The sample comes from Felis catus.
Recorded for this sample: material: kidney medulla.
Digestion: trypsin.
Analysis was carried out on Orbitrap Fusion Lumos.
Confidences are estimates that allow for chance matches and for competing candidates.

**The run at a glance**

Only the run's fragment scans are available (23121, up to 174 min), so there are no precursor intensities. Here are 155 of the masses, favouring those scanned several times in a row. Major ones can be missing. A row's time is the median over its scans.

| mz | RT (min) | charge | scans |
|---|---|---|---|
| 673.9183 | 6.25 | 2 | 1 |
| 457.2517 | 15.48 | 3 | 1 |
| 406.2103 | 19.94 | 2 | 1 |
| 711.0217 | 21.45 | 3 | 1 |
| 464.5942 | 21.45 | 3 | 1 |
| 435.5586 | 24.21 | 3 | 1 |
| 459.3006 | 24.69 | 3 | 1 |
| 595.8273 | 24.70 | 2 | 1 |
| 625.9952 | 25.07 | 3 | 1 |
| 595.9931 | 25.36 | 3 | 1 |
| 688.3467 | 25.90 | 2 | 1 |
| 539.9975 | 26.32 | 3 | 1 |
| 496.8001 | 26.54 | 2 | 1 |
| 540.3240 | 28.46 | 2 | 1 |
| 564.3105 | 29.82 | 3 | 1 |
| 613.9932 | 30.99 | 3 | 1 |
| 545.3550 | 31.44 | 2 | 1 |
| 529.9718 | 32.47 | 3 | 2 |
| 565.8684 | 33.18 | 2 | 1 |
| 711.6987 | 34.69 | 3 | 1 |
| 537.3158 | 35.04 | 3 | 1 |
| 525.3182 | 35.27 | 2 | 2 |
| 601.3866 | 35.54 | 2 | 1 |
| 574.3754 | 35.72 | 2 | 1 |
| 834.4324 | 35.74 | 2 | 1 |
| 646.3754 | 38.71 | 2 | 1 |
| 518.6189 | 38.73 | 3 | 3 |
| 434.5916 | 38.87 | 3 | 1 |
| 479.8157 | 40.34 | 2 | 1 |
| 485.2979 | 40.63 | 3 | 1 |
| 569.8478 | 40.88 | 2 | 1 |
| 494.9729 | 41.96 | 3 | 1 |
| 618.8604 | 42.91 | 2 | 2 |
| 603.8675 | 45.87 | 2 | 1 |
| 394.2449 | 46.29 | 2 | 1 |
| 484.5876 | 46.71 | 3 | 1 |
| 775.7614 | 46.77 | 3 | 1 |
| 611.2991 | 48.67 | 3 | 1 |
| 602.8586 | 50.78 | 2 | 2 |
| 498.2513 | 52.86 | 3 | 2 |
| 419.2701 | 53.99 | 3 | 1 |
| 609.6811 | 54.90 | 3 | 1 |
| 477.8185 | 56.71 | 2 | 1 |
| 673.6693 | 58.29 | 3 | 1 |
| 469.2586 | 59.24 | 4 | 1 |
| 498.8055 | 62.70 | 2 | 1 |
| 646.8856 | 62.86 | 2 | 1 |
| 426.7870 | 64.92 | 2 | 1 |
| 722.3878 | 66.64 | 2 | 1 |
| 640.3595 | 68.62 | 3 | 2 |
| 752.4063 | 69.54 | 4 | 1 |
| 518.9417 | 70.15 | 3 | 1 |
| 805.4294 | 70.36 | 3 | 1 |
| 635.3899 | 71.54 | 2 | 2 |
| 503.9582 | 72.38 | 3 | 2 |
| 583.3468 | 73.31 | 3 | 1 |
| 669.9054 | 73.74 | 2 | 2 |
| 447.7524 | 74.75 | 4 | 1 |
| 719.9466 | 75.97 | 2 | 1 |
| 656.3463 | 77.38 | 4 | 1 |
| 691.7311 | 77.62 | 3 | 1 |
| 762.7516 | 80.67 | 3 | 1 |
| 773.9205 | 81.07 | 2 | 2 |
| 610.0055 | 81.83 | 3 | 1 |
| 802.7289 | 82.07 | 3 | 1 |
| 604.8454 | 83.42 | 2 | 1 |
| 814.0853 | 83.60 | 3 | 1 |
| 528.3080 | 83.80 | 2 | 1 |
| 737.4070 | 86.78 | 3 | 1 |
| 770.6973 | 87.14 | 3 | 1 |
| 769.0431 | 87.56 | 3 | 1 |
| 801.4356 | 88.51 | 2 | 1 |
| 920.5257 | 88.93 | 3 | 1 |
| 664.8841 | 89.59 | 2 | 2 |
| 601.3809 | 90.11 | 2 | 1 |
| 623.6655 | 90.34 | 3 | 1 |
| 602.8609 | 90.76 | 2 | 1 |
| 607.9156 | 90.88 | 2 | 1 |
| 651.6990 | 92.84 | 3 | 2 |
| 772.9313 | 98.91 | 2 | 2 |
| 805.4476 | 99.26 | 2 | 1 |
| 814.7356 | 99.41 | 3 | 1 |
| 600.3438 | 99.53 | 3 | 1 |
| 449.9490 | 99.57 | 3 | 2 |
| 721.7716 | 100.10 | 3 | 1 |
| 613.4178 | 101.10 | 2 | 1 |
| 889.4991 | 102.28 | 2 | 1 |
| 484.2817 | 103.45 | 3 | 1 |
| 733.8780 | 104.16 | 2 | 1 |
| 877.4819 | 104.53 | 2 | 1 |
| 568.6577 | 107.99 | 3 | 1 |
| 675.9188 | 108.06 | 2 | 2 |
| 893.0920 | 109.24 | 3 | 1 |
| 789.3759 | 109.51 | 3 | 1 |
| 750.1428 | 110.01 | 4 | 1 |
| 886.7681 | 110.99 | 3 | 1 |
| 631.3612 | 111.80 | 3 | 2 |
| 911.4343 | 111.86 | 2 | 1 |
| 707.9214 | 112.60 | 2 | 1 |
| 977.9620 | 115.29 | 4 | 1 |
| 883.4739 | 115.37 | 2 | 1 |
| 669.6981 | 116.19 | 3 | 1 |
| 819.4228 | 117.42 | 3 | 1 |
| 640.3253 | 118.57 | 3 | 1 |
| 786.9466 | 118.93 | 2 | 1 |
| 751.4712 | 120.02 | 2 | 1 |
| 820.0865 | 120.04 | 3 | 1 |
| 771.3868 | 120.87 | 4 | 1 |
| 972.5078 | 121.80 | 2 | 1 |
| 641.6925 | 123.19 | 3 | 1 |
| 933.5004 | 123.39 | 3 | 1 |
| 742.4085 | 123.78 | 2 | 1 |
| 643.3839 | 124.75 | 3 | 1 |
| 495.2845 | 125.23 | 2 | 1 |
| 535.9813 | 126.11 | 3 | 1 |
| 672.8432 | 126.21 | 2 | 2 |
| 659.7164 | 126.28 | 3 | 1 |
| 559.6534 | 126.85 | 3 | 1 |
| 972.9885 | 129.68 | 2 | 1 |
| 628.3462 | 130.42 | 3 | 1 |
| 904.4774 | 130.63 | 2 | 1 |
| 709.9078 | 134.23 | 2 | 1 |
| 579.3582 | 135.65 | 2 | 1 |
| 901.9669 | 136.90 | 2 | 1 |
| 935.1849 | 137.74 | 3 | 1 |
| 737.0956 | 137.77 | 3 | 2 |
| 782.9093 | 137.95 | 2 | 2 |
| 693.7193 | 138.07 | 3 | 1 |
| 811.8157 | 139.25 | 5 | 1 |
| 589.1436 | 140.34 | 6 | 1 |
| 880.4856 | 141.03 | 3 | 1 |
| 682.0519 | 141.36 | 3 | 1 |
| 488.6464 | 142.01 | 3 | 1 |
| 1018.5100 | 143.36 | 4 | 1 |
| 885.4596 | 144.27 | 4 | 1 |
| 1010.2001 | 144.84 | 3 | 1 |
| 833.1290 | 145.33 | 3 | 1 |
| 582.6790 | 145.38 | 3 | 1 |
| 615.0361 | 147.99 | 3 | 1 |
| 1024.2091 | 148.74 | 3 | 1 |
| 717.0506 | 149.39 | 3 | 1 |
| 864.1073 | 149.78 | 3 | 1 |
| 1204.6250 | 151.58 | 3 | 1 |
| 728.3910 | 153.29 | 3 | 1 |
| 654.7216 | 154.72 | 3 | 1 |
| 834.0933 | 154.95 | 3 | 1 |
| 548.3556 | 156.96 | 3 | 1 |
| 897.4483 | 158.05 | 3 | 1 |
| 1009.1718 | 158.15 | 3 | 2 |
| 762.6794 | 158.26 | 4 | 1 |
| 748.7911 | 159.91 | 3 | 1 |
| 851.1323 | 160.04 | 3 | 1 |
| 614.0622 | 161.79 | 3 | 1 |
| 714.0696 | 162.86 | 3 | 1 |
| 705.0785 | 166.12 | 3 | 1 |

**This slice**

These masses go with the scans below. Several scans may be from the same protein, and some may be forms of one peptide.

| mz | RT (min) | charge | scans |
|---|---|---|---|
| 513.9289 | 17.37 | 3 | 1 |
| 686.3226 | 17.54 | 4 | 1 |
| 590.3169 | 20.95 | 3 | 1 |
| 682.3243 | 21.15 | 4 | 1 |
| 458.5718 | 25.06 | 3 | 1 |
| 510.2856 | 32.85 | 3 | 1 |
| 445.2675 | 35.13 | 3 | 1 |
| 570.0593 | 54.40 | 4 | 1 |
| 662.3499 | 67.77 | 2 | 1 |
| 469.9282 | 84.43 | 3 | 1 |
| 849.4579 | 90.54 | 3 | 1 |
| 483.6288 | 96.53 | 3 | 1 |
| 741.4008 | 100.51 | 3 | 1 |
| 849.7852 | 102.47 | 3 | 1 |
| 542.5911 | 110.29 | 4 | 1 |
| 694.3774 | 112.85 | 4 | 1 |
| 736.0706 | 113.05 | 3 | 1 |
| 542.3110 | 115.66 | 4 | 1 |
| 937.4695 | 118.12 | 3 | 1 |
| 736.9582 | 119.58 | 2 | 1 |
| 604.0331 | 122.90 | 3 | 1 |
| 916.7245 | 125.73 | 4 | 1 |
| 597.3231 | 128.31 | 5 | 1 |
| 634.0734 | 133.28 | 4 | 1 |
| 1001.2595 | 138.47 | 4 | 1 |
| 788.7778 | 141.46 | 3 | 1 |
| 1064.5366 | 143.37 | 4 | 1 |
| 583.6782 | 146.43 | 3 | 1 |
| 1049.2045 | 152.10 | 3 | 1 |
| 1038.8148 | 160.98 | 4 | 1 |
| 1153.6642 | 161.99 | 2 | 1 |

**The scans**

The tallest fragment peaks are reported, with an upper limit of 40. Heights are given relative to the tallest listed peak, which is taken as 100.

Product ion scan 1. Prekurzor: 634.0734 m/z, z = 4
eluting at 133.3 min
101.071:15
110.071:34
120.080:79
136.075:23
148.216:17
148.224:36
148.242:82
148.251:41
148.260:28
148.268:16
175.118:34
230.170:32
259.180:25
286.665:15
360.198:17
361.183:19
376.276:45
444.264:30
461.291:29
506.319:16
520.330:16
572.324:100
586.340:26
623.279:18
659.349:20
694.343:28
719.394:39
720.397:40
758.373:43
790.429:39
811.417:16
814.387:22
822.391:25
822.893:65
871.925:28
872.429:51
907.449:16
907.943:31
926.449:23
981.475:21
Fragment annotation: 175.118 -> y1; 361.183 -> y3; 623.279 -> y5; 822.391 -> y13^2; 871.925 -> y14^2; 907.449 -> y15^2; 444.264 -> b2; 572.324 -> b3; 719.394 -> b4; 790.429 -> b5; 101.071 -> Q immonium; 110.071 -> H immonium; 120.080 -> F immonium; 230.170 -> cleaved tag; 720.397 -> b4 iso1; 822.893 -> y13^2 iso1; 872.429 -> y14^2 iso1; 907.943 -> y15^2 iso1
Candidates:
1. (+229.16)-DVQFAVEQVLREEHFDADR with an M+1 precursor - good
Source protein: Acylamino-acid-releasing enzyme (RNF123, A0ABI7ZM50)

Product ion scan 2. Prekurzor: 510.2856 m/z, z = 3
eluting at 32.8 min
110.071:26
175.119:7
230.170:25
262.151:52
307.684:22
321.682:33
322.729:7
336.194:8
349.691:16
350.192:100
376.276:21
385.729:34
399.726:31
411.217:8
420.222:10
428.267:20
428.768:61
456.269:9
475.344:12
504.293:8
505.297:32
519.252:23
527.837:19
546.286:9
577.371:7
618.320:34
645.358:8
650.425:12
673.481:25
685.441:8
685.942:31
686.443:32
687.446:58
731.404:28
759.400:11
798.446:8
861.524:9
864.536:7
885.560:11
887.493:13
Fragment annotation: 175.119 -> y1; 262.151 -> y2; 519.252 -> y5; 618.320 -> y6; 731.404 -> y7; 887.493 -> y9; 505.297 -> b2; 321.682 -> b3^2; 350.192 -> b4^2; 798.446 -> b5; 399.726 -> b5^2; 456.269 -> b6^2; 110.071 -> H immonium; 230.170 -> cleaved tag
Candidates:
1. (+229.16)-FQHGVIVAADSR - firm
Source protein: Proteasome subunit beta (PSMB5, A0ABI7XV33)

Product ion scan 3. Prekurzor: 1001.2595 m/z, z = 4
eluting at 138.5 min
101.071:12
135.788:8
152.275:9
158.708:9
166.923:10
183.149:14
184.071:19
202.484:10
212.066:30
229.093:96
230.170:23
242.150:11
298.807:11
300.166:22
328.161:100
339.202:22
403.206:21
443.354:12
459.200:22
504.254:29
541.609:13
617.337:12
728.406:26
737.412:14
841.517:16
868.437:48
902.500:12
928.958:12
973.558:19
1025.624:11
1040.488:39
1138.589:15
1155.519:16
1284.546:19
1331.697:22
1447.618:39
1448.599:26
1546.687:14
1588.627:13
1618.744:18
Fragment annotation: 403.206 -> y4; 504.254 -> y5; 617.337 -> y6; 868.437 -> y9; 1040.488 -> y11; 1155.519 -> y12; 1284.546 -> y13; 1447.618 -> y14; 1546.687 -> y15; 229.093 -> b2; 328.161 -> b3; 459.200 -> b4; 212.066 -> b2-17; 300.166 -> a3; 242.150 -> internal LQ; 339.202 -> internal LQP; 101.071 -> Q immonium; 230.170 -> cleaved tag
Candidates:
1. NNVMLQPLQSDTPYK(+229.16)ITVIAVYEDGDGGHLTGNGR - good
Source protein: Collagen type XII alpha 1 chain (COL12A1, A0ABI7XGY5)

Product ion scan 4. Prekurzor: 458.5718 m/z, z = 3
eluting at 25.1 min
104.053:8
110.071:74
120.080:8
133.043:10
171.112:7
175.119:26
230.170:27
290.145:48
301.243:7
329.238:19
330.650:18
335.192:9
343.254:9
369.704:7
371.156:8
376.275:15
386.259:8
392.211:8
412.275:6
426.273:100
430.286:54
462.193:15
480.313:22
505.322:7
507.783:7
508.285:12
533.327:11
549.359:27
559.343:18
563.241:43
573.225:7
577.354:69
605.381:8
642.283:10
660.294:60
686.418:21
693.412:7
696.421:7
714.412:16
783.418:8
Fragment annotation: 175.119 -> y1; 290.145 -> y2; 462.193 -> y4; 563.241 -> y5; 660.294 -> y6; 330.650 -> y6^2; 329.238 -> b1; 430.286 -> b2; 577.354 -> b3; 714.412 -> b4; 642.283 -> y6-18; 412.275 -> b2-18; 559.343 -> b3-18; 301.243 -> a1; 549.359 -> a3; 686.418 -> a4; 371.156 -> internal PTGD; 110.071 -> H immonium; 120.080 -> F immonium; 230.170 -> cleaved tag
Candidates:
1. (+229.16)-VTFHPTGDDR - firm
Source protein: Collagen type XII alpha 1 chain (COL12A1, A0ABI7XGY5)

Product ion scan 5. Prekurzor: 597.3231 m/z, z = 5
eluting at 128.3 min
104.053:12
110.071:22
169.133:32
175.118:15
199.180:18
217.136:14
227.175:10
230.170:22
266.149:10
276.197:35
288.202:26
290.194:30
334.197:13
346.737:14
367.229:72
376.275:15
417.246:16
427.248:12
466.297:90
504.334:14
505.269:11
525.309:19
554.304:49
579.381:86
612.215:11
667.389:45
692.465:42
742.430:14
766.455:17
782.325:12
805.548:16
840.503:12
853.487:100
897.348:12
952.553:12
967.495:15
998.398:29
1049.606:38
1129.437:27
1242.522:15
Fragment annotation: 175.118 -> y1; 288.202 -> y2; 417.246 -> y3; 554.304 -> y4; 667.389 -> y5; 334.197 -> y5^2; 766.455 -> y6; 853.487 -> y7; 427.248 -> y7^2; 952.553 -> y8; 1049.606 -> y9; 525.309 -> y9^2; 367.229 -> b1; 466.297 -> b2; 579.381 -> b3; 290.194 -> b3^2; 692.465 -> b4; 346.737 -> b4^2; 805.548 -> b5; 967.495 -> b16^2; 199.180 -> internal II-28; 227.175 -> internal II; 104.053 -> M immonium; 110.071 -> H immonium; 230.170 -> cleaved tag
Candidates:
1. (+229.16)-HVIILMTDGLHNMGGDPVSVIHEIR - firm
Source protein: Complement factor B (CFB, A0ABI7YSR0)

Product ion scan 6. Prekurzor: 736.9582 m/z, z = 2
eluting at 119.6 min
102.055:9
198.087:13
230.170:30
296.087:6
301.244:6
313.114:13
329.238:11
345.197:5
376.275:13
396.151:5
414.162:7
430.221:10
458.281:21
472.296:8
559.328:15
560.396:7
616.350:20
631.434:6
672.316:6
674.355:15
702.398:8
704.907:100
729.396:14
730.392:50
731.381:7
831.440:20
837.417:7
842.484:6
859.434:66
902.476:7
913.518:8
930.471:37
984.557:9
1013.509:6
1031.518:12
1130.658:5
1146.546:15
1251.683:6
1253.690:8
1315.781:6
Fragment annotation: 376.275 -> y1; 560.396 -> y3; 631.434 -> y4; 1130.658 -> y8; 472.296 -> b2; 729.396 -> b4; 842.484 -> b5; 913.518 -> b6; 984.557 -> b7; 102.055 -> E immonium; 230.170 -> cleaved tag
Candidates:
1. (+229.16)-IEQELAAIK(+229.16) - good
Source protein: Collagen type XII alpha 1 chain (COL12A1, A0ABI7XGY5)

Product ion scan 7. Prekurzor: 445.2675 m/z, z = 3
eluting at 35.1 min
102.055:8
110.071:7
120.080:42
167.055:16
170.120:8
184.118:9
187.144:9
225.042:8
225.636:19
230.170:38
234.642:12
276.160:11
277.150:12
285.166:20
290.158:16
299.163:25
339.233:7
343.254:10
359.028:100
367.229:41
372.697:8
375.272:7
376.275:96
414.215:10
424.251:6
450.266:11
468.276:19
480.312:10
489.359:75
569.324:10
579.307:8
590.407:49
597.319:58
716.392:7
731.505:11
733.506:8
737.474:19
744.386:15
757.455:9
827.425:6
Fragment annotation: 376.275 -> y1; 489.359 -> y2; 590.407 -> y3; 737.474 -> y4; 367.229 -> b1; 184.118 -> b1^2; 468.276 -> b2; 234.642 -> b2^2; 597.319 -> b3; 299.163 -> b3^2; 744.386 -> b4; 372.697 -> b4^2; 450.266 -> b2-18; 225.636 -> b2-18^2; 579.307 -> b3-18; 290.158 -> b3-18^2; 827.425 -> b5-18; 414.215 -> b5-18^2; 339.233 -> a1; 569.324 -> a3; 716.392 -> a4; 102.055 -> E immonium; 110.071 -> H immonium; 120.080 -> F immonium; 230.170 -> cleaved tag
Candidates:
1. (+229.16)-HTEFTLK(+229.16) - firm
Source protein: Collagen type XII alpha 1 chain (COL12A1, A0ABI7XGY5)

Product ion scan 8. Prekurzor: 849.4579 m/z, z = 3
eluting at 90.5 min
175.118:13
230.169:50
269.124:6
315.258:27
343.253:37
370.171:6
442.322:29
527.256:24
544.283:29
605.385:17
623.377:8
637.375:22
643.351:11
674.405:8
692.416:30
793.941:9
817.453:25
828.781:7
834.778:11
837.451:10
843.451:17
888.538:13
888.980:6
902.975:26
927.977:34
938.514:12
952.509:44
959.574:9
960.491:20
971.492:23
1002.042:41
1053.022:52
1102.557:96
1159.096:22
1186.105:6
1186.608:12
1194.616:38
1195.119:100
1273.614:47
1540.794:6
Fragment annotation: 175.118 -> y1; 544.283 -> y5; 643.351 -> y6; 960.491 -> y9; 1273.614 -> y12; 927.977 -> y18^2; 971.492 -> y19^2; 1053.022 -> y20^2; 1102.557 -> y21^2; 343.253 -> b1; 442.322 -> b2; 605.385 -> b3; 692.416 -> b4; 888.538 -> b6; 959.574 -> b7; 637.375 -> b10^2; 793.941 -> b13^2; 837.451 -> b14^2; 902.975 -> b15^2; 952.509 -> b16^2; 1002.042 -> b17^2; 527.256 -> y5-17; 674.405 -> b4-18; 315.258 -> a1; 843.451 -> prec-18^3; 269.124 -> internal PGN; 370.171 -> internal PGNT; 230.169 -> cleaved tag
Candidates:
1. (+229.16)-IVYSPVAGTRPSESMVVPGNTR - firm
Source protein: Collagen type XII alpha 1 chain (COL12A1, A0ABI7XGY5)

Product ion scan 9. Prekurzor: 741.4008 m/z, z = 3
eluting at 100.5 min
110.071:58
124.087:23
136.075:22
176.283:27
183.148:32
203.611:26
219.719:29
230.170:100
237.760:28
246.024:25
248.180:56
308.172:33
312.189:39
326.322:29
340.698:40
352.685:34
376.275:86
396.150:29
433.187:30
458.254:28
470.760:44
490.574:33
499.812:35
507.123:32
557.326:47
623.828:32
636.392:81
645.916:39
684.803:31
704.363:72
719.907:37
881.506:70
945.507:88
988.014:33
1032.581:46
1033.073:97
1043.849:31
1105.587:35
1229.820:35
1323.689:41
Fragment annotation: 376.275 -> y1; 636.392 -> y3; 458.254 -> b2; 557.326 -> b3; 704.363 -> b4; 945.507 -> b6; 881.506 -> b6-64; 136.075 -> Y immonium; 230.170 -> cleaved tag
Candidates:
1. (+229.16)-NNVM(+15.99)LQPLQSDTPYK(+229.16) - good
Source protein: Collagen type XII alpha 1 chain (COL12A1, A0ABI7XGY5)

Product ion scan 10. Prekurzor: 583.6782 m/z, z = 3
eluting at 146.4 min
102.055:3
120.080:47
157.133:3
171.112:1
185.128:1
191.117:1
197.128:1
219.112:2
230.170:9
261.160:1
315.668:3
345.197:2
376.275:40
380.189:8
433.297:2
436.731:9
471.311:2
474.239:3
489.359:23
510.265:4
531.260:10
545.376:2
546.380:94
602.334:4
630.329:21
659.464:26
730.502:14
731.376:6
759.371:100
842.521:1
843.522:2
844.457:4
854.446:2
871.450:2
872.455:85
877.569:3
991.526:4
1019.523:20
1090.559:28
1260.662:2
Fragment annotation: 376.275 -> y1; 489.359 -> y2; 546.380 -> y3; 659.464 -> y4; 730.502 -> y5; 877.569 -> y6; 345.197 -> b1; 474.239 -> b2; 531.260 -> b3; 630.329 -> b4; 759.371 -> b5; 872.455 -> b6; 1019.523 -> b7; 1090.559 -> b8; 1260.662 -> b10; 854.446 -> b6-18; 602.334 -> a4; 731.376 -> a5; 844.457 -> a6; 991.526 -> a7; 157.133 -> internal AI-28; 171.112 -> internal IG; 185.128 -> internal AI; 191.117 -> internal FA-28; 219.112 -> internal FA; 261.160 -> internal LF; 102.055 -> E immonium; 120.080 -> F immonium; 230.170 -> cleaved tag
Candidates:
1. (+229.16)-DEGVELFAIGIK(+229.16) - firm
Source protein: Collagen type XII alpha 1 chain (COL12A1, A0ABI7XGY5)

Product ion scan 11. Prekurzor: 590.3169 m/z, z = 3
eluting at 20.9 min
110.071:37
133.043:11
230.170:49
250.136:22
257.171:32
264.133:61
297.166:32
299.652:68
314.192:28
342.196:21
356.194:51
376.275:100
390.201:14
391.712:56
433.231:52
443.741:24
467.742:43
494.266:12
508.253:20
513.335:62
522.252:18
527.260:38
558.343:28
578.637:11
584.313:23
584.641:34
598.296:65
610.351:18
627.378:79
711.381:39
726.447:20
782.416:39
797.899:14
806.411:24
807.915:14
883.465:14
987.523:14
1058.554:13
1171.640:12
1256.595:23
Fragment annotation: 376.275 -> y1; 513.335 -> y2; 257.171 -> y2^2; 627.378 -> y3; 314.192 -> y3^2; 726.447 -> y4; 443.741 -> y5^2; 987.523 -> y6; 494.266 -> y6^2; 1058.554 -> y7; 1171.640 -> y8; 390.201 -> b1; 527.260 -> b2; 264.133 -> b2^2; 598.296 -> b3; 299.652 -> b3^2; 711.381 -> b4; 356.194 -> b4^2; 782.416 -> b5; 391.712 -> b5^2; 883.465 -> b6; 522.252 -> b7^2; 610.351 -> y3-17; 433.231 -> b6-18^2; 584.313 -> prec-18^3; 584.641 -> prec-17^3; 110.071 -> H immonium; 133.043 -> C(cam) immonium; 230.170 -> cleaved tag
Candidates:
1. (+229.16)-C(+57.02)HALATC(+57.02)VNHK(+229.16) - firm
Source protein: Uromodulin (UMOD, A0ABI7Z939)

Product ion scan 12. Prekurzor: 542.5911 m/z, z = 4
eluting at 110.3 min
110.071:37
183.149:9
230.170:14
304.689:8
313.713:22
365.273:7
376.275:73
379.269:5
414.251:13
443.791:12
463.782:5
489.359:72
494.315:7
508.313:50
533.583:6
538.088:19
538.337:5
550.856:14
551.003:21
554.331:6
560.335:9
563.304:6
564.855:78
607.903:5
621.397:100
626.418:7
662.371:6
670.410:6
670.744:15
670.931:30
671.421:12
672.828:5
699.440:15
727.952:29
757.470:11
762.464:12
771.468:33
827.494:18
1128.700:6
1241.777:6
Fragment annotation: 376.275 -> y1; 489.359 -> y2; 626.418 -> y3; 313.713 -> y3^2; 827.494 -> y6; 414.251 -> y6^2; 463.782 -> y7^2; 379.269 -> b3^2; 443.791 -> b4^2; 508.313 -> b5^2; 1128.700 -> b6; 564.855 -> b6^2; 1241.777 -> b7; 621.397 -> b7^2; 670.931 -> b8^2; 699.440 -> b9^2; 727.952 -> b10^2; 771.468 -> b11^2; 560.335 -> b12^3; 538.088 -> prec-18^4; 538.337 -> prec-17^4; 110.071 -> H immonium; 230.170 -> cleaved tag
Candidates:
1. (+229.16)-K(+229.16)GLEELLVGGSHLK(+229.16) - firm
Source protein: VWFA domain-containing protein (COL6A1, A0ABI8AFY4)

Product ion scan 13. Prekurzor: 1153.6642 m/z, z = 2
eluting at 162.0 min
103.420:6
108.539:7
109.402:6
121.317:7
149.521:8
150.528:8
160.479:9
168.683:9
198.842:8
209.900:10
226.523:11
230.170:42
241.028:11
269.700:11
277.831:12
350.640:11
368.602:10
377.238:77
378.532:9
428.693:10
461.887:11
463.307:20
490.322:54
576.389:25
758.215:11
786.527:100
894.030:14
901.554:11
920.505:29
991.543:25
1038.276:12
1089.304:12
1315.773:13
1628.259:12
Fragment annotation: 463.307 -> y2; 576.389 -> y3; 786.527 -> y5; 901.554 -> y6; 1315.773 -> y10; 377.238 -> b1; 490.322 -> b2; 920.505 -> b6; 991.543 -> b7; 230.170 -> cleaved tag
Candidates:
1. (+229.16)-FLPGFEAPAFVDPLLSK(+229.16) - firm
Source protein: 4-hydroxyphenylpyruvate dioxygenase (HPD, A0ABI7Z1G3)

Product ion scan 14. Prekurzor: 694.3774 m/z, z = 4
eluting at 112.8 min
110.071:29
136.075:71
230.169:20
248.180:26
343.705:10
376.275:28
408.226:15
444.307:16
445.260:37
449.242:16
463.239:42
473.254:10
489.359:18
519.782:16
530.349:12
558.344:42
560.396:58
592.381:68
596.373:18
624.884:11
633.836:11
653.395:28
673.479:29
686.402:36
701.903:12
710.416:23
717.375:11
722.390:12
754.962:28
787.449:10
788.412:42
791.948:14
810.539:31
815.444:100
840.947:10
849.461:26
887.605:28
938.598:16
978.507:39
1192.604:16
Fragment annotation: 376.275 -> y1; 489.359 -> y2; 560.396 -> y3; 673.479 -> y4; 810.539 -> y5; 938.598 -> y6; 596.373 -> y9^2; 624.884 -> y10^2; 653.395 -> y11^2; 710.416 -> y12^2; 791.948 -> y13^2; 849.461 -> y14^2; 445.260 -> b2; 558.344 -> b3; 686.402 -> b4; 815.444 -> b5; 978.507 -> b6; 1192.604 -> b8; 701.903 -> y12-17^2; 840.947 -> y14-17^2; 530.349 -> a3; 787.449 -> a5; 110.071 -> H immonium; 136.075 -> Y immonium; 230.169 -> cleaved tag
Candidates:
1. (+229.16)-SQIQEYVDYNGGPGVQHIALK(+229.16) - firm
Source protein: 4-hydroxyphenylpyruvate dioxygenase (HPD, A0ABI7Z1G3)

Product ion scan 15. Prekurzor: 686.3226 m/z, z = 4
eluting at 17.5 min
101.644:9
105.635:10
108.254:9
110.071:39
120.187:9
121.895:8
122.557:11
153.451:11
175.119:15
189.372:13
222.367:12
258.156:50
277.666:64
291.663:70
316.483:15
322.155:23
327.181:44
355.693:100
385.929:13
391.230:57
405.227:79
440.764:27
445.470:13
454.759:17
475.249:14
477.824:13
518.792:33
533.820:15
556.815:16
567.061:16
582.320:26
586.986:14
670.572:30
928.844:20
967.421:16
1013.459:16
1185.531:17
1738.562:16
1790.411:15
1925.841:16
Fragment annotation: 175.119 -> y1; 322.155 -> y2; 967.421 -> y15^2; 582.320 -> b3; 291.663 -> b3^2; 327.181 -> b4^2; 355.693 -> b5^2; 405.227 -> b6^2; 454.759 -> b7^2; 518.792 -> b8^2; 475.249 -> b11^3; 258.156 -> y2-64; 110.071 -> H immonium
Candidates:
1. (+229.16)-QSHAGVVQYSHNQM(+15.99)QEHVDM(+15.99)R - good
Source protein: VWFA domain-containing protein (COL6A1, A0ABI8AFY4)

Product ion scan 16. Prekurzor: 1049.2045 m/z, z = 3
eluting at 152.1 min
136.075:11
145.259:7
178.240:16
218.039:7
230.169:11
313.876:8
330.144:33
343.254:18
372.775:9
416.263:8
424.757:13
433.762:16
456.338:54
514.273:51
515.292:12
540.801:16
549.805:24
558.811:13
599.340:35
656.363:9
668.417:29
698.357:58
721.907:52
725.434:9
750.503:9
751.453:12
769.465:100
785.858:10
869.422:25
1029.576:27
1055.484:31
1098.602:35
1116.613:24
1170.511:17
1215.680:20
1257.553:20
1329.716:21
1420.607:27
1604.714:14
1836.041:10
Fragment annotation: 514.273 -> y5; 698.357 -> y7; 869.422 -> y9; 1055.484 -> y11; 1170.511 -> y12; 1257.553 -> y13; 1420.607 -> y14; 1604.714 -> y16; 343.254 -> b1; 456.338 -> b2; 668.417 -> b4; 769.465 -> b5; 1029.576 -> b7; 1116.613 -> b8; 1215.680 -> b9; 1329.716 -> b10; 751.453 -> b5-18; 1098.602 -> b8-18; 136.075 -> Y immonium; 230.169 -> cleaved tag
Candidates:
1. (+229.16)-LIPDTPYSVNIVALYSDGEGNPSPGQGR - firm
Source protein: Collagen type XII alpha 1 chain (COL12A1, A0ABI7XGY5)

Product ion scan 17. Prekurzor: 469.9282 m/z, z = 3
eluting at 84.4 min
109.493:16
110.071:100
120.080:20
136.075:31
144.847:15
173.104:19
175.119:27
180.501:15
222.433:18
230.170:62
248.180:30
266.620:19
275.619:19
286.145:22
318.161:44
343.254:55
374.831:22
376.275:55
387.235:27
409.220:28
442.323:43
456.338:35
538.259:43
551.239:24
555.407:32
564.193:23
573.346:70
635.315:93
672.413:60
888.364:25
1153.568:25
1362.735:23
Fragment annotation: 175.119 -> y1; 409.220 -> y3; 538.259 -> y4; 635.315 -> y5; 318.161 -> y5^2; 343.254 -> b1; 573.346 -> b3; 672.413 -> b4; 120.080 -> F immonium; 230.170 -> cleaved tag
Candidates:
1. (+229.16)-ITEVTPESFR - firm
Source protein: Collagen type XII alpha 1 chain (COL12A1, A0ABI7XGY5)

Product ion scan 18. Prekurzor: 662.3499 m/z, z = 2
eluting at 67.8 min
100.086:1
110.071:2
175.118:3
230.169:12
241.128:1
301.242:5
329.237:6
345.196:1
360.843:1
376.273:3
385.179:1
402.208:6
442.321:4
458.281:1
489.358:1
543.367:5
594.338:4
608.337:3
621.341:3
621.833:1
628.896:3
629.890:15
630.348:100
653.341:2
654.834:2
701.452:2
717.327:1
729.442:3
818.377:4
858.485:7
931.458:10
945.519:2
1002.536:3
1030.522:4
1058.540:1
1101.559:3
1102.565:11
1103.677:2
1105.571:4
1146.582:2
Fragment annotation: 175.118 -> y1; 329.237 -> b1; 442.321 -> b2; 543.367 -> b3; 729.442 -> b4; 858.485 -> b5; 945.519 -> b6; 1002.536 -> b7; 402.208 -> y4-64; 717.327 -> y6-64; 818.377 -> y7-64; 931.458 -> y8-64; 301.242 -> a1; 701.452 -> a4; 630.348 -> prec-64^2; 653.341 -> prec-18^2; 230.169 -> cleaved tag
Candidates:
1. (+229.16)-VLTWESGM(+15.99)R - firm
Source protein: Collagen type XII alpha 1 chain (COL12A1, A0ABI7XGY5)

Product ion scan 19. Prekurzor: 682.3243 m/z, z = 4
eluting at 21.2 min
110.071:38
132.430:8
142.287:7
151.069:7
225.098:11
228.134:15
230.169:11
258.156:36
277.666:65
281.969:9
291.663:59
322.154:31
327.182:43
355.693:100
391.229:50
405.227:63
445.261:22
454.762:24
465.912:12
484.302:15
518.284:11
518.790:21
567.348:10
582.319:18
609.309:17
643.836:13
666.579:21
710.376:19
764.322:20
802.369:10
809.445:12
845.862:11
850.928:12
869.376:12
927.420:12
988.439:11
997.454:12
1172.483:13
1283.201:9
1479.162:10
Against scan 15, the neutral mass is about 15.99 Da lighter. Recurring here: that scan's b3, b3^2, b4^2, b5^2, b6^2, b7^2, b8^2 and y2.
Fragment annotation: 322.154 -> y2; 764.322 -> y12^2; 845.862 -> y13^2; 445.261 -> b2; 582.319 -> b3; 291.663 -> b3^2; 327.182 -> b4^2; 710.376 -> b5; 355.693 -> b5^2; 809.445 -> b6; 405.227 -> b6^2; 454.762 -> b7^2; 518.790 -> b8^2; 643.836 -> b10^2; 258.156 -> y2-64; 609.309 -> y5-64; 997.454 -> y8-64; 1172.483 -> y9-17; 225.098 -> internal SH; 228.134 -> internal VQ; 110.071 -> H immonium; 230.169 -> cleaved tag
Candidates:
1. (+229.16)-QSHAGVVQYSHNQMQEHVDM(+15.99)R - firm
Source protein: VWFA domain-containing protein (COL6A1, A0ABI8AFY4)

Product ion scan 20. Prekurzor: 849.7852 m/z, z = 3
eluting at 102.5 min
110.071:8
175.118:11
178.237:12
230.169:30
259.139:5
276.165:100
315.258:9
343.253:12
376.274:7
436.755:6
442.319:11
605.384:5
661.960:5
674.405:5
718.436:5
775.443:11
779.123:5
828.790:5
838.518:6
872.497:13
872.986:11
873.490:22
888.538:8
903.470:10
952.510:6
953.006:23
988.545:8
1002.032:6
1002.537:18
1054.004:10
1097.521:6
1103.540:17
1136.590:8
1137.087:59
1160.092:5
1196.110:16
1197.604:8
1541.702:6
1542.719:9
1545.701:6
Fragment annotation: 175.118 -> y1; 276.165 -> y2; 343.253 -> b1; 442.319 -> b2; 605.384 -> b3; 888.538 -> b6; 952.510 -> b16^2; 1002.032 -> b17^2; 1136.590 -> b20^2; 259.139 -> y2-17; 674.405 -> b4-18; 315.258 -> a1; 230.169 -> cleaved tag
Candidates:
1. (+229.16)-IVYSPVAGTRPSESMVVPGN(+0.98)TR - tentative
Source protein: Collagen type XII alpha 1 chain (COL12A1, A0ABI7XGY5), if the peptide is right

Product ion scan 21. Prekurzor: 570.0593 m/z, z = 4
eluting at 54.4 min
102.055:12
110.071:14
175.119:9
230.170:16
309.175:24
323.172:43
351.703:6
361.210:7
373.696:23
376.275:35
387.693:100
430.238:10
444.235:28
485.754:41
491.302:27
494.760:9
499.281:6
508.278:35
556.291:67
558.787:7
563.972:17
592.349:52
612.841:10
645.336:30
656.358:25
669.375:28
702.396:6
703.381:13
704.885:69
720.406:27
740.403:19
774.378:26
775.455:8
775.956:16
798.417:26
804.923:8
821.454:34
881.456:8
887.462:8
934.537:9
Fragment annotation: 175.119 -> y1; 499.281 -> y8^2; 612.841 -> y10^2; 656.358 -> y11^2; 704.885 -> y12^2; 740.403 -> y13^2; 804.923 -> y14^2; 556.291 -> b4; 669.375 -> b5; 798.417 -> b6; 881.456 -> y7-17; 102.055 -> E immonium; 110.071 -> H immonium; 230.170 -> cleaved tag
Candidates:
1. (+229.16)-GPGDLEAPSNLVISERTHR - good
Source protein: Collagen type XII alpha 1 chain (COL12A1, A0ABI7XGY5)

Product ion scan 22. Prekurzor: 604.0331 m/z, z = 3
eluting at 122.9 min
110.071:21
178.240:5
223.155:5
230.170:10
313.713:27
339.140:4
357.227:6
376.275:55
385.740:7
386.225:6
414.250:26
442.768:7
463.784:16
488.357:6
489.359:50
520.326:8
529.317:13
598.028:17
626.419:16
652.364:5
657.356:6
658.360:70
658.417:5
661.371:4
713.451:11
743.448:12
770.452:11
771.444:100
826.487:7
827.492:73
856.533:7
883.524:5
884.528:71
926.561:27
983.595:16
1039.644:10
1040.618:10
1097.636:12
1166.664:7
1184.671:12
Compared with scan 12, this peptide measures about 357.26 Da lighter. Shared peaks include scan 12's y1, y2, y3, y3^2, y6, y6^2 and y7^2. Moved by the same mass: scan 12's b6 to 771.444 (b5 here), b7 to 884.528 (b6 here).
Fragment annotation: 376.275 -> y1; 489.359 -> y2; 626.419 -> y3; 313.713 -> y3^2; 713.451 -> y4; 357.227 -> y4^2; 385.740 -> y5^2; 827.492 -> y6; 414.250 -> y6^2; 926.561 -> y7; 463.784 -> y7^2; 1039.644 -> y8; 520.326 -> y8^2; 529.317 -> b3; 658.360 -> b4; 771.444 -> b5; 884.528 -> b6; 983.595 -> b7; 1040.618 -> b8; 1097.636 -> b9; 1184.671 -> b10; 661.371 -> b11^2; 1166.664 -> b10-18; 652.364 -> b11-18^2; 743.448 -> a5; 856.533 -> a6; 598.028 -> prec-18^3; 339.140 -> internal GGSH; 110.071 -> H immonium; 230.170 -> cleaved tag
Candidates:
1. (+229.16)-GLEELLVGGSHLK(+229.16) - firm
Source protein: VWFA domain-containing protein (COL6A1, A0ABI8AFY4)

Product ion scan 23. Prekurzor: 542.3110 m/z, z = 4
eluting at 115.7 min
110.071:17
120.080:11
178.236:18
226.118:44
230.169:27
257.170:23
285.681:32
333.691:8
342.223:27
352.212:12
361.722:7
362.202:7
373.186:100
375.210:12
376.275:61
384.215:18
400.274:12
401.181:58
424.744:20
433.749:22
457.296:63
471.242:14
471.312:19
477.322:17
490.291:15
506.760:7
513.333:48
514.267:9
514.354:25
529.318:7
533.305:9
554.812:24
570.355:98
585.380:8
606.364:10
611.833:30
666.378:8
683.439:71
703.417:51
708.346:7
Fragment annotation: 376.275 -> y1; 477.322 -> y2; 606.364 -> y3; 703.417 -> y4; 352.212 -> y4^2; 529.318 -> b3; 666.378 -> b4; 333.691 -> b4^2; 384.215 -> b5^2; 433.749 -> b6^2; 490.291 -> b7^2; 554.812 -> b8^2; 611.833 -> b9^2; 375.210 -> b5-18^2; 424.744 -> b6-18^2; 110.071 -> H immonium; 230.169 -> cleaved tag
Candidates:
1. (+229.16)-DAIHTVIENLQPETK(+229.16) - firm
Source protein: Collagen type XII alpha 1 chain (COL12A1, A0ABI7XGY5)

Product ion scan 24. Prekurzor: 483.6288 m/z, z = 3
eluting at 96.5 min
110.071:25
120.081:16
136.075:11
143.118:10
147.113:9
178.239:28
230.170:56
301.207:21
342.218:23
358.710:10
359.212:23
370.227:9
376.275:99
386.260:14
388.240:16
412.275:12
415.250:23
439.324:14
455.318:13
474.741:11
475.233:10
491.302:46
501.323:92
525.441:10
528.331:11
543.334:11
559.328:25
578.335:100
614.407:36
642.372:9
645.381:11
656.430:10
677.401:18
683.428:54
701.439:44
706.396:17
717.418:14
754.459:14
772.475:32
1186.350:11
Fragment annotation: 376.275 -> y1; 491.302 -> y2; 578.335 -> y3; 677.401 -> y4; 301.207 -> b1; 388.240 -> b2; 501.323 -> b3; 614.407 -> b4; 701.439 -> b5; 772.475 -> b6; 370.227 -> b2-18; 683.428 -> b5-18; 754.459 -> b6-18; 230.170 -> cleaved tag
Candidates:
1. (+229.16)-ASLISAVSDK(+229.16) - firm
Source protein: UEV domain-containing protein (TSG101, A0ABI7YGP3)

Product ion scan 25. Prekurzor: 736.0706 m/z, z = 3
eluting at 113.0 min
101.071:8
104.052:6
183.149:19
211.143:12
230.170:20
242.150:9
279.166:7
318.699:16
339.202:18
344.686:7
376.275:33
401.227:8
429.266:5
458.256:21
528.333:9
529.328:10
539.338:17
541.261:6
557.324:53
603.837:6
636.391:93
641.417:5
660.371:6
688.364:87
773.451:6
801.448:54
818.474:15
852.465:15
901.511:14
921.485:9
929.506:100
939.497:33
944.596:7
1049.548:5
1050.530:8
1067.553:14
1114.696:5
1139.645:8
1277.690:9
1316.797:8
Against scan 9, the neutral mass is about 15.99 Da lighter. The peaks in common include scan 9's b2, b3, y1 and y3. Shifted by that mass: that scan's b4 to 688.364, b6 to 929.506.
Fragment annotation: 376.275 -> y1; 539.338 -> y2; 636.391 -> y3; 318.699 -> y3^2; 852.465 -> y5; 939.497 -> y6; 1067.553 -> y7; 1277.690 -> y9; 458.256 -> b2; 557.324 -> b3; 688.364 -> b4; 801.448 -> b5; 929.506 -> b6; 1139.645 -> b8; 921.485 -> y6-18; 1049.548 -> y7-18; 1050.530 -> y7-17; 529.328 -> a3; 660.371 -> a4; 773.451 -> a5; 901.511 -> a6; 183.149 -> internal PL-28; 211.143 -> internal PL; 242.150 -> internal LQ; 339.202 -> internal LQP; 541.261 -> internal PLQSD; 101.071 -> Q immonium; 104.052 -> M immonium; 230.170 -> cleaved tag
Candidates:
1. (+229.16)-NNVMLQPLQSDTPYK(+229.16) - firm
Source protein: Collagen type XII alpha 1 chain (COL12A1, A0ABI7XGY5)

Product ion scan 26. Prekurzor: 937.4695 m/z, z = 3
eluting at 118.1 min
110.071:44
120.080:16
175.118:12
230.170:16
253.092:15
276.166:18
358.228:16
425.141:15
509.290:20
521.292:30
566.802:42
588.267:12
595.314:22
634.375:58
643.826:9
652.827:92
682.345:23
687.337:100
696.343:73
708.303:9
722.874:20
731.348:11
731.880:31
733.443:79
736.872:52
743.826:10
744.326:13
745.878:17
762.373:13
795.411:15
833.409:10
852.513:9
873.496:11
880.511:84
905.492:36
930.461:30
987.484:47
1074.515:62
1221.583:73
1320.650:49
Fragment annotation: 175.118 -> y1; 276.166 -> y2; 762.373 -> y7; 833.409 -> y8; 930.461 -> y9; 987.484 -> y10; 1074.515 -> y11; 1221.583 -> y12; 1320.650 -> y13; 358.228 -> b1; 521.292 -> b2; 634.375 -> b3; 733.443 -> b4; 880.511 -> b5; 509.290 -> b6^2; 566.802 -> b7^2; 595.314 -> b8^2; 652.827 -> b9^2; 696.343 -> b10^2; 745.878 -> b11^2; 795.411 -> b12^2; 687.337 -> y6-18; 643.826 -> b9-18^2; 736.872 -> b11-18^2; 852.513 -> a5; 253.092 -> internal HD; 425.141 -> internal HDGD; 110.071 -> H immonium; 120.080 -> F immonium; 230.170 -> cleaved tag
Candidates:
1. (+229.16)-QYLVFHDGDSVVFSGPAGNSVETR - firm
Source protein: Acylamino-acid-releasing enzyme (RNF123, A0ABI7ZM50)

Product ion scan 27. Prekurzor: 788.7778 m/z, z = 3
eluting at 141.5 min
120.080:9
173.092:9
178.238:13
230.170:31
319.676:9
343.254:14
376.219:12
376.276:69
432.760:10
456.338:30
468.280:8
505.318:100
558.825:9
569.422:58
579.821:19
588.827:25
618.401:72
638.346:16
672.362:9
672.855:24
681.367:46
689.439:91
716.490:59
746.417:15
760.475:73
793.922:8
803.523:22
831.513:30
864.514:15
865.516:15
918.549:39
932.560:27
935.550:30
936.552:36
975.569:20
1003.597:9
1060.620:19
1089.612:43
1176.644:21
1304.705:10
Fragment annotation: 376.276 -> y1; 505.318 -> y2; 618.401 -> y3; 689.439 -> y4; 760.475 -> y5; 831.513 -> y6; 932.560 -> y7; 1003.597 -> y8; 1060.620 -> y9; 343.254 -> b1; 456.338 -> b2; 569.422 -> b3; 716.490 -> b4; 803.523 -> b5; 918.549 -> b6; 975.569 -> b7; 1089.612 -> b8; 1176.644 -> b9; 1304.705 -> b10; 173.092 -> internal AT; 120.080 -> F immonium; 230.170 -> cleaved tag
Candidates:
1. (+229.16)-LLLFSDGNSQGATAAAIEK(+229.16) - firm
Source protein: VWFA domain-containing protein (COL6A1, A0ABI8AFY4)

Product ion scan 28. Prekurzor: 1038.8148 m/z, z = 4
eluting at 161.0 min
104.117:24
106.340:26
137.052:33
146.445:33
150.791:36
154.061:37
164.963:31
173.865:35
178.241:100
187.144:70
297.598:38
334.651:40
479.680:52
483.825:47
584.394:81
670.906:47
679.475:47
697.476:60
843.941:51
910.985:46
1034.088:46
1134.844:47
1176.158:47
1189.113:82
Fragment annotation: 910.985 -> y14^2; 1189.113 -> y20^2; 584.394 -> b4; 697.476 -> b5; 679.475 -> b5-18
Candidates:
1. (+229.16)-AALVIQQSGFSVFVVGVADVDYNELANIASK(+229.16)PSER - tentative
Source protein: Collagen type XII alpha 1 chain (COL12A1, A0ABI7XGY5), if the peptide is right

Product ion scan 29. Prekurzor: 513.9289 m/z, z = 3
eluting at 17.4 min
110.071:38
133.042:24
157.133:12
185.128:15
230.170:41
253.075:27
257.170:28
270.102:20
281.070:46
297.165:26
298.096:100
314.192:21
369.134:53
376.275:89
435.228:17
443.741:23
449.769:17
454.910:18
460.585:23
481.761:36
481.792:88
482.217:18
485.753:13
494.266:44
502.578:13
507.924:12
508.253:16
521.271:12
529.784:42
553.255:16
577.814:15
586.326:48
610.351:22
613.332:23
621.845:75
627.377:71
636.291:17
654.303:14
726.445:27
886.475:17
Relative to scan 11, the neutral mass is about 229.16 Da lighter. The peaks in common include scan 11's y1, y2^2, y3, y3^2, y4, y5^2 and y6^2. Shifted by that mass: scan 11's b2 to 298.096, b3 to 369.134, b4 to 482.217, b5 to 553.255, b6 to 654.303.
Fragment annotation: 376.275 -> y1; 257.170 -> y2^2; 627.377 -> y3; 314.192 -> y3^2; 726.445 -> y4; 886.475 -> y5; 443.741 -> y5^2; 494.266 -> y6^2; 529.784 -> y7^2; 586.326 -> y8^2; 621.845 -> y9^2; 460.585 -> y10^3; 298.096 -> b2; 369.134 -> b3; 482.217 -> b4; 553.255 -> b5; 654.303 -> b6; 610.351 -> y3-17; 435.228 -> y5-17^2; 485.753 -> y6-17^2; 521.271 -> y7-17^2; 577.814 -> y8-17^2; 613.332 -> y9-17^2; 636.291 -> b6-18; 133.042 -> a1; 270.102 -> a2; 507.924 -> prec-18^3; 508.253 -> prec-17^3; 157.133 -> internal AL-28; 185.128 -> internal AL; 110.071 -> H immonium; 230.170 -> cleaved tag
Candidates:
1. C(+57.02)HALATC(+57.02)VNHK(+229.16) - firm
Source protein: Uromodulin (UMOD, A0ABI7Z939)

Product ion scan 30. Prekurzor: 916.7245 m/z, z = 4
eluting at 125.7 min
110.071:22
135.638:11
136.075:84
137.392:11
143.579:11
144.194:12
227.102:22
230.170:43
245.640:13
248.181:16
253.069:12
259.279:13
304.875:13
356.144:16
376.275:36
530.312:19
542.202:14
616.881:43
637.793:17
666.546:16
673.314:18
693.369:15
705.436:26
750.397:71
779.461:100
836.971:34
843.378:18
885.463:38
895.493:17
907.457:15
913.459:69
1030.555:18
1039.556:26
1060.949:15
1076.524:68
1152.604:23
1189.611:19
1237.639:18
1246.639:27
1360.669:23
Fragment annotation: 376.275 -> y1; 616.881 -> y6^2; 779.461 -> y9^2; 836.971 -> y10^2; 1237.639 -> y17^2; 530.312 -> b3; 693.369 -> b4; 750.397 -> b5; 913.459 -> b6; 1076.524 -> b7; 1189.611 -> b8; 1246.639 -> b9; 1360.669 -> b10; 1030.555 -> y13-17^2; 885.463 -> a6; 227.102 -> internal PE; 356.144 -> internal PEE; 110.071 -> H immonium; 136.075 -> Y immonium; 230.170 -> cleaved tag
Candidates:
1. (+229.16)-QATYGYYLGNPEEFQDPLDHNTFK(+229.16)K(+229.16) with an M+1 precursor - firm
Source protein: EF-hand domain-containing protein (RCN1, A0ABI7XJI8)

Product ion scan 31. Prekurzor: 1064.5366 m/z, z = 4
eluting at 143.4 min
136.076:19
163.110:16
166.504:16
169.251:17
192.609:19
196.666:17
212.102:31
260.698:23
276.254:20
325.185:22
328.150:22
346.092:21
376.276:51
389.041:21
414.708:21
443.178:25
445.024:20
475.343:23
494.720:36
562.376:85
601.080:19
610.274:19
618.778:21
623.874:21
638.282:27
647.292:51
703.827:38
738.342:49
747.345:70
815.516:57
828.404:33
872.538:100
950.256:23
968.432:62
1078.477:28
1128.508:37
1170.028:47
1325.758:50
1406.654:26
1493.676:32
Fragment annotation: 376.276 -> y1; 475.343 -> y2; 562.376 -> y3; 815.516 -> y6; 872.538 -> y7; 1325.758 -> y11; 828.404 -> b6; 414.708 -> b6^2; 494.720 -> b7^2; 618.778 -> b9^2; 647.292 -> b10^2; 1406.654 -> b11; 703.827 -> b11^2; 1493.676 -> b12; 747.345 -> b12^2; 968.432 -> b16^2; 1078.477 -> b18^2; 638.282 -> b10-18^2; 738.342 -> b12-18^2; 212.102 -> internal PN; 325.185 -> internal PNL; 328.150 -> internal PET; 443.178 -> internal PETD; 136.076 -> Y immonium
Candidates:
1. (+229.16)-GSETSHC(+57.02)FTGLSPETDYGVTVFVQTPNLEGPGVSVK(+229.16) - good
Source protein: Collagen type XII alpha 1 chain (COL12A1, A0ABI7XGY5)

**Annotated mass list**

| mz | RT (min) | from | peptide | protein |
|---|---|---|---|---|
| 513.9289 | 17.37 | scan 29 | C(+57.02)HALATC(+57.02)VNHK(+229.16) | UMOD |
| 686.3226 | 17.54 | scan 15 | (+229.16)-QSHAGVVQYSHNQM(+15.99)QEHVDM(+15.99)R | COL6A1 |
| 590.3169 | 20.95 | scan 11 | (+229.16)-C(+57.02)HALATC(+57.02)VNHK(+229.16) | UMOD |
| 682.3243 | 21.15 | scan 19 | (+229.16)-QSHAGVVQYSHNQMQEHVDM(+15.99)R | COL6A1 |
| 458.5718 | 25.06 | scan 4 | (+229.16)-VTFHPTGDDR | COL12A1 |
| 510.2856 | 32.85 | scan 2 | (+229.16)-FQHGVIVAADSR | PSMB5 |
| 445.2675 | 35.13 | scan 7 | (+229.16)-HTEFTLK(+229.16) | COL12A1 |
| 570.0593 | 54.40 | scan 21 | (+229.16)-GPGDLEAPSNLVISERTHR | COL12A1 |
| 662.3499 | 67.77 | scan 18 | (+229.16)-VLTWESGM(+15.99)R | COL12A1 |
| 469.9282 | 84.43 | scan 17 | (+229.16)-ITEVTPESFR | COL12A1 |
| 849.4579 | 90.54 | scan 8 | (+229.16)-IVYSPVAGTRPSESMVVPGNTR | COL12A1 |
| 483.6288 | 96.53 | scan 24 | (+229.16)-ASLISAVSDK(+229.16) | TSG101 |
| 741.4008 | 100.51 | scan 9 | (+229.16)-NNVM(+15.99)LQPLQSDTPYK(+229.16) | COL12A1 |
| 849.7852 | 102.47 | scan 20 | (+229.16)-IVYSPVAGTRPSESMVVPGN(+0.98)TR (only a guess) | COL12A1, if the peptide is right |
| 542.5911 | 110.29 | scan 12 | (+229.16)-K(+229.16)GLEELLVGGSHLK(+229.16) | COL6A1 |
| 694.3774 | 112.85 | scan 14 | (+229.16)-SQIQEYVDYNGGPGVQHIALK(+229.16) | HPD |
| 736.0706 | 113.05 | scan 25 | (+229.16)-NNVMLQPLQSDTPYK(+229.16) | COL12A1 |
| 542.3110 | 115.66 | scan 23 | (+229.16)-DAIHTVIENLQPETK(+229.16) | COL12A1 |
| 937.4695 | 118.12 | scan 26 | (+229.16)-QYLVFHDGDSVVFSGPAGNSVETR | RNF123 |
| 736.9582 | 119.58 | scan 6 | (+229.16)-IEQELAAIK(+229.16) | COL12A1 |
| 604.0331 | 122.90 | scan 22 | (+229.16)-GLEELLVGGSHLK(+229.16) | COL6A1 |
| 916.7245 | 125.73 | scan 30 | (+229.16)-QATYGYYLGNPEEFQDPLDHNTFK(+229.16)K(+229.16) with an M+1 precursor | RCN1 |
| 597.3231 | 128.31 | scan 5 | (+229.16)-HVIILMTDGLHNMGGDPVSVIHEIR | CFB |
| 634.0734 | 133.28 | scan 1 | (+229.16)-DVQFAVEQVLREEHFDADR with an M+1 precursor | RNF123 |
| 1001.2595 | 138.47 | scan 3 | NNVMLQPLQSDTPYK(+229.16)ITVIAVYEDGDGGHLTGNGR | COL12A1 |
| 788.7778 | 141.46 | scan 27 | (+229.16)-LLLFSDGNSQGATAAAIEK(+229.16) | COL6A1 |
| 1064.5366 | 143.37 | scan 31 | (+229.16)-GSETSHC(+57.02)FTGLSPETDYGVTVFVQTPNLEGPGVSVK(+229.16) | COL12A1 |
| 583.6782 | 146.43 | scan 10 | (+229.16)-DEGVELFAIGIK(+229.16) | COL12A1 |
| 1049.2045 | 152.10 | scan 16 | (+229.16)-LIPDTPYSVNIVALYSDGEGNPSPGQGR | COL12A1 |
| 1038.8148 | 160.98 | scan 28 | (+229.16)-AALVIQQSGFSVFVVGVADVDYNELANIASK(+229.16)PSER (uncertain) | COL12A1, if the peptide is right |
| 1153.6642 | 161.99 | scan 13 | (+229.16)-FLPGFEAPAFVDPLLSK(+229.16) | HPD |

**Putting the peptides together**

- Scans 1 and 26: 2 peptides of Acylamino-acid-releasing enzyme (RNF123, A0ABI7ZM50). These scans cover residues 91-114 and 587-605 of its 757 residues.
- Scans 3, 4, 6, 7, 8, 9, 10, 16, 17, 18, 21, 23, 25 and 31: 13 peptides of Collagen type XII alpha 1 chain (COL12A1, A0ABI7XGY5). These scans cover residues 489-495, 620-628, 956-970, 1119-1128, 1325-1336, 1381-1399, 1662-1671, 1965-1986, 1993-2020, 2077-2111, 2251-2286 and 2413-2421 of its 3062 residues. Scans 20 and 28 may belong here too.
- Scans 12, 15, 19, 22 and 27: 4 peptides of VWFA domain-containing protein (COL6A1, A0ABI8AFY4). These scans cover residues 135-148, 657-677 and 938-956 of its 1027 residues.
- Scans 13 and 14: 2 peptides of 4-hydroxyphenylpyruvate dioxygenase (HPD, A0ABI7Z1G3). These scans cover residues 156-172 and 250-270 of its 393 residues.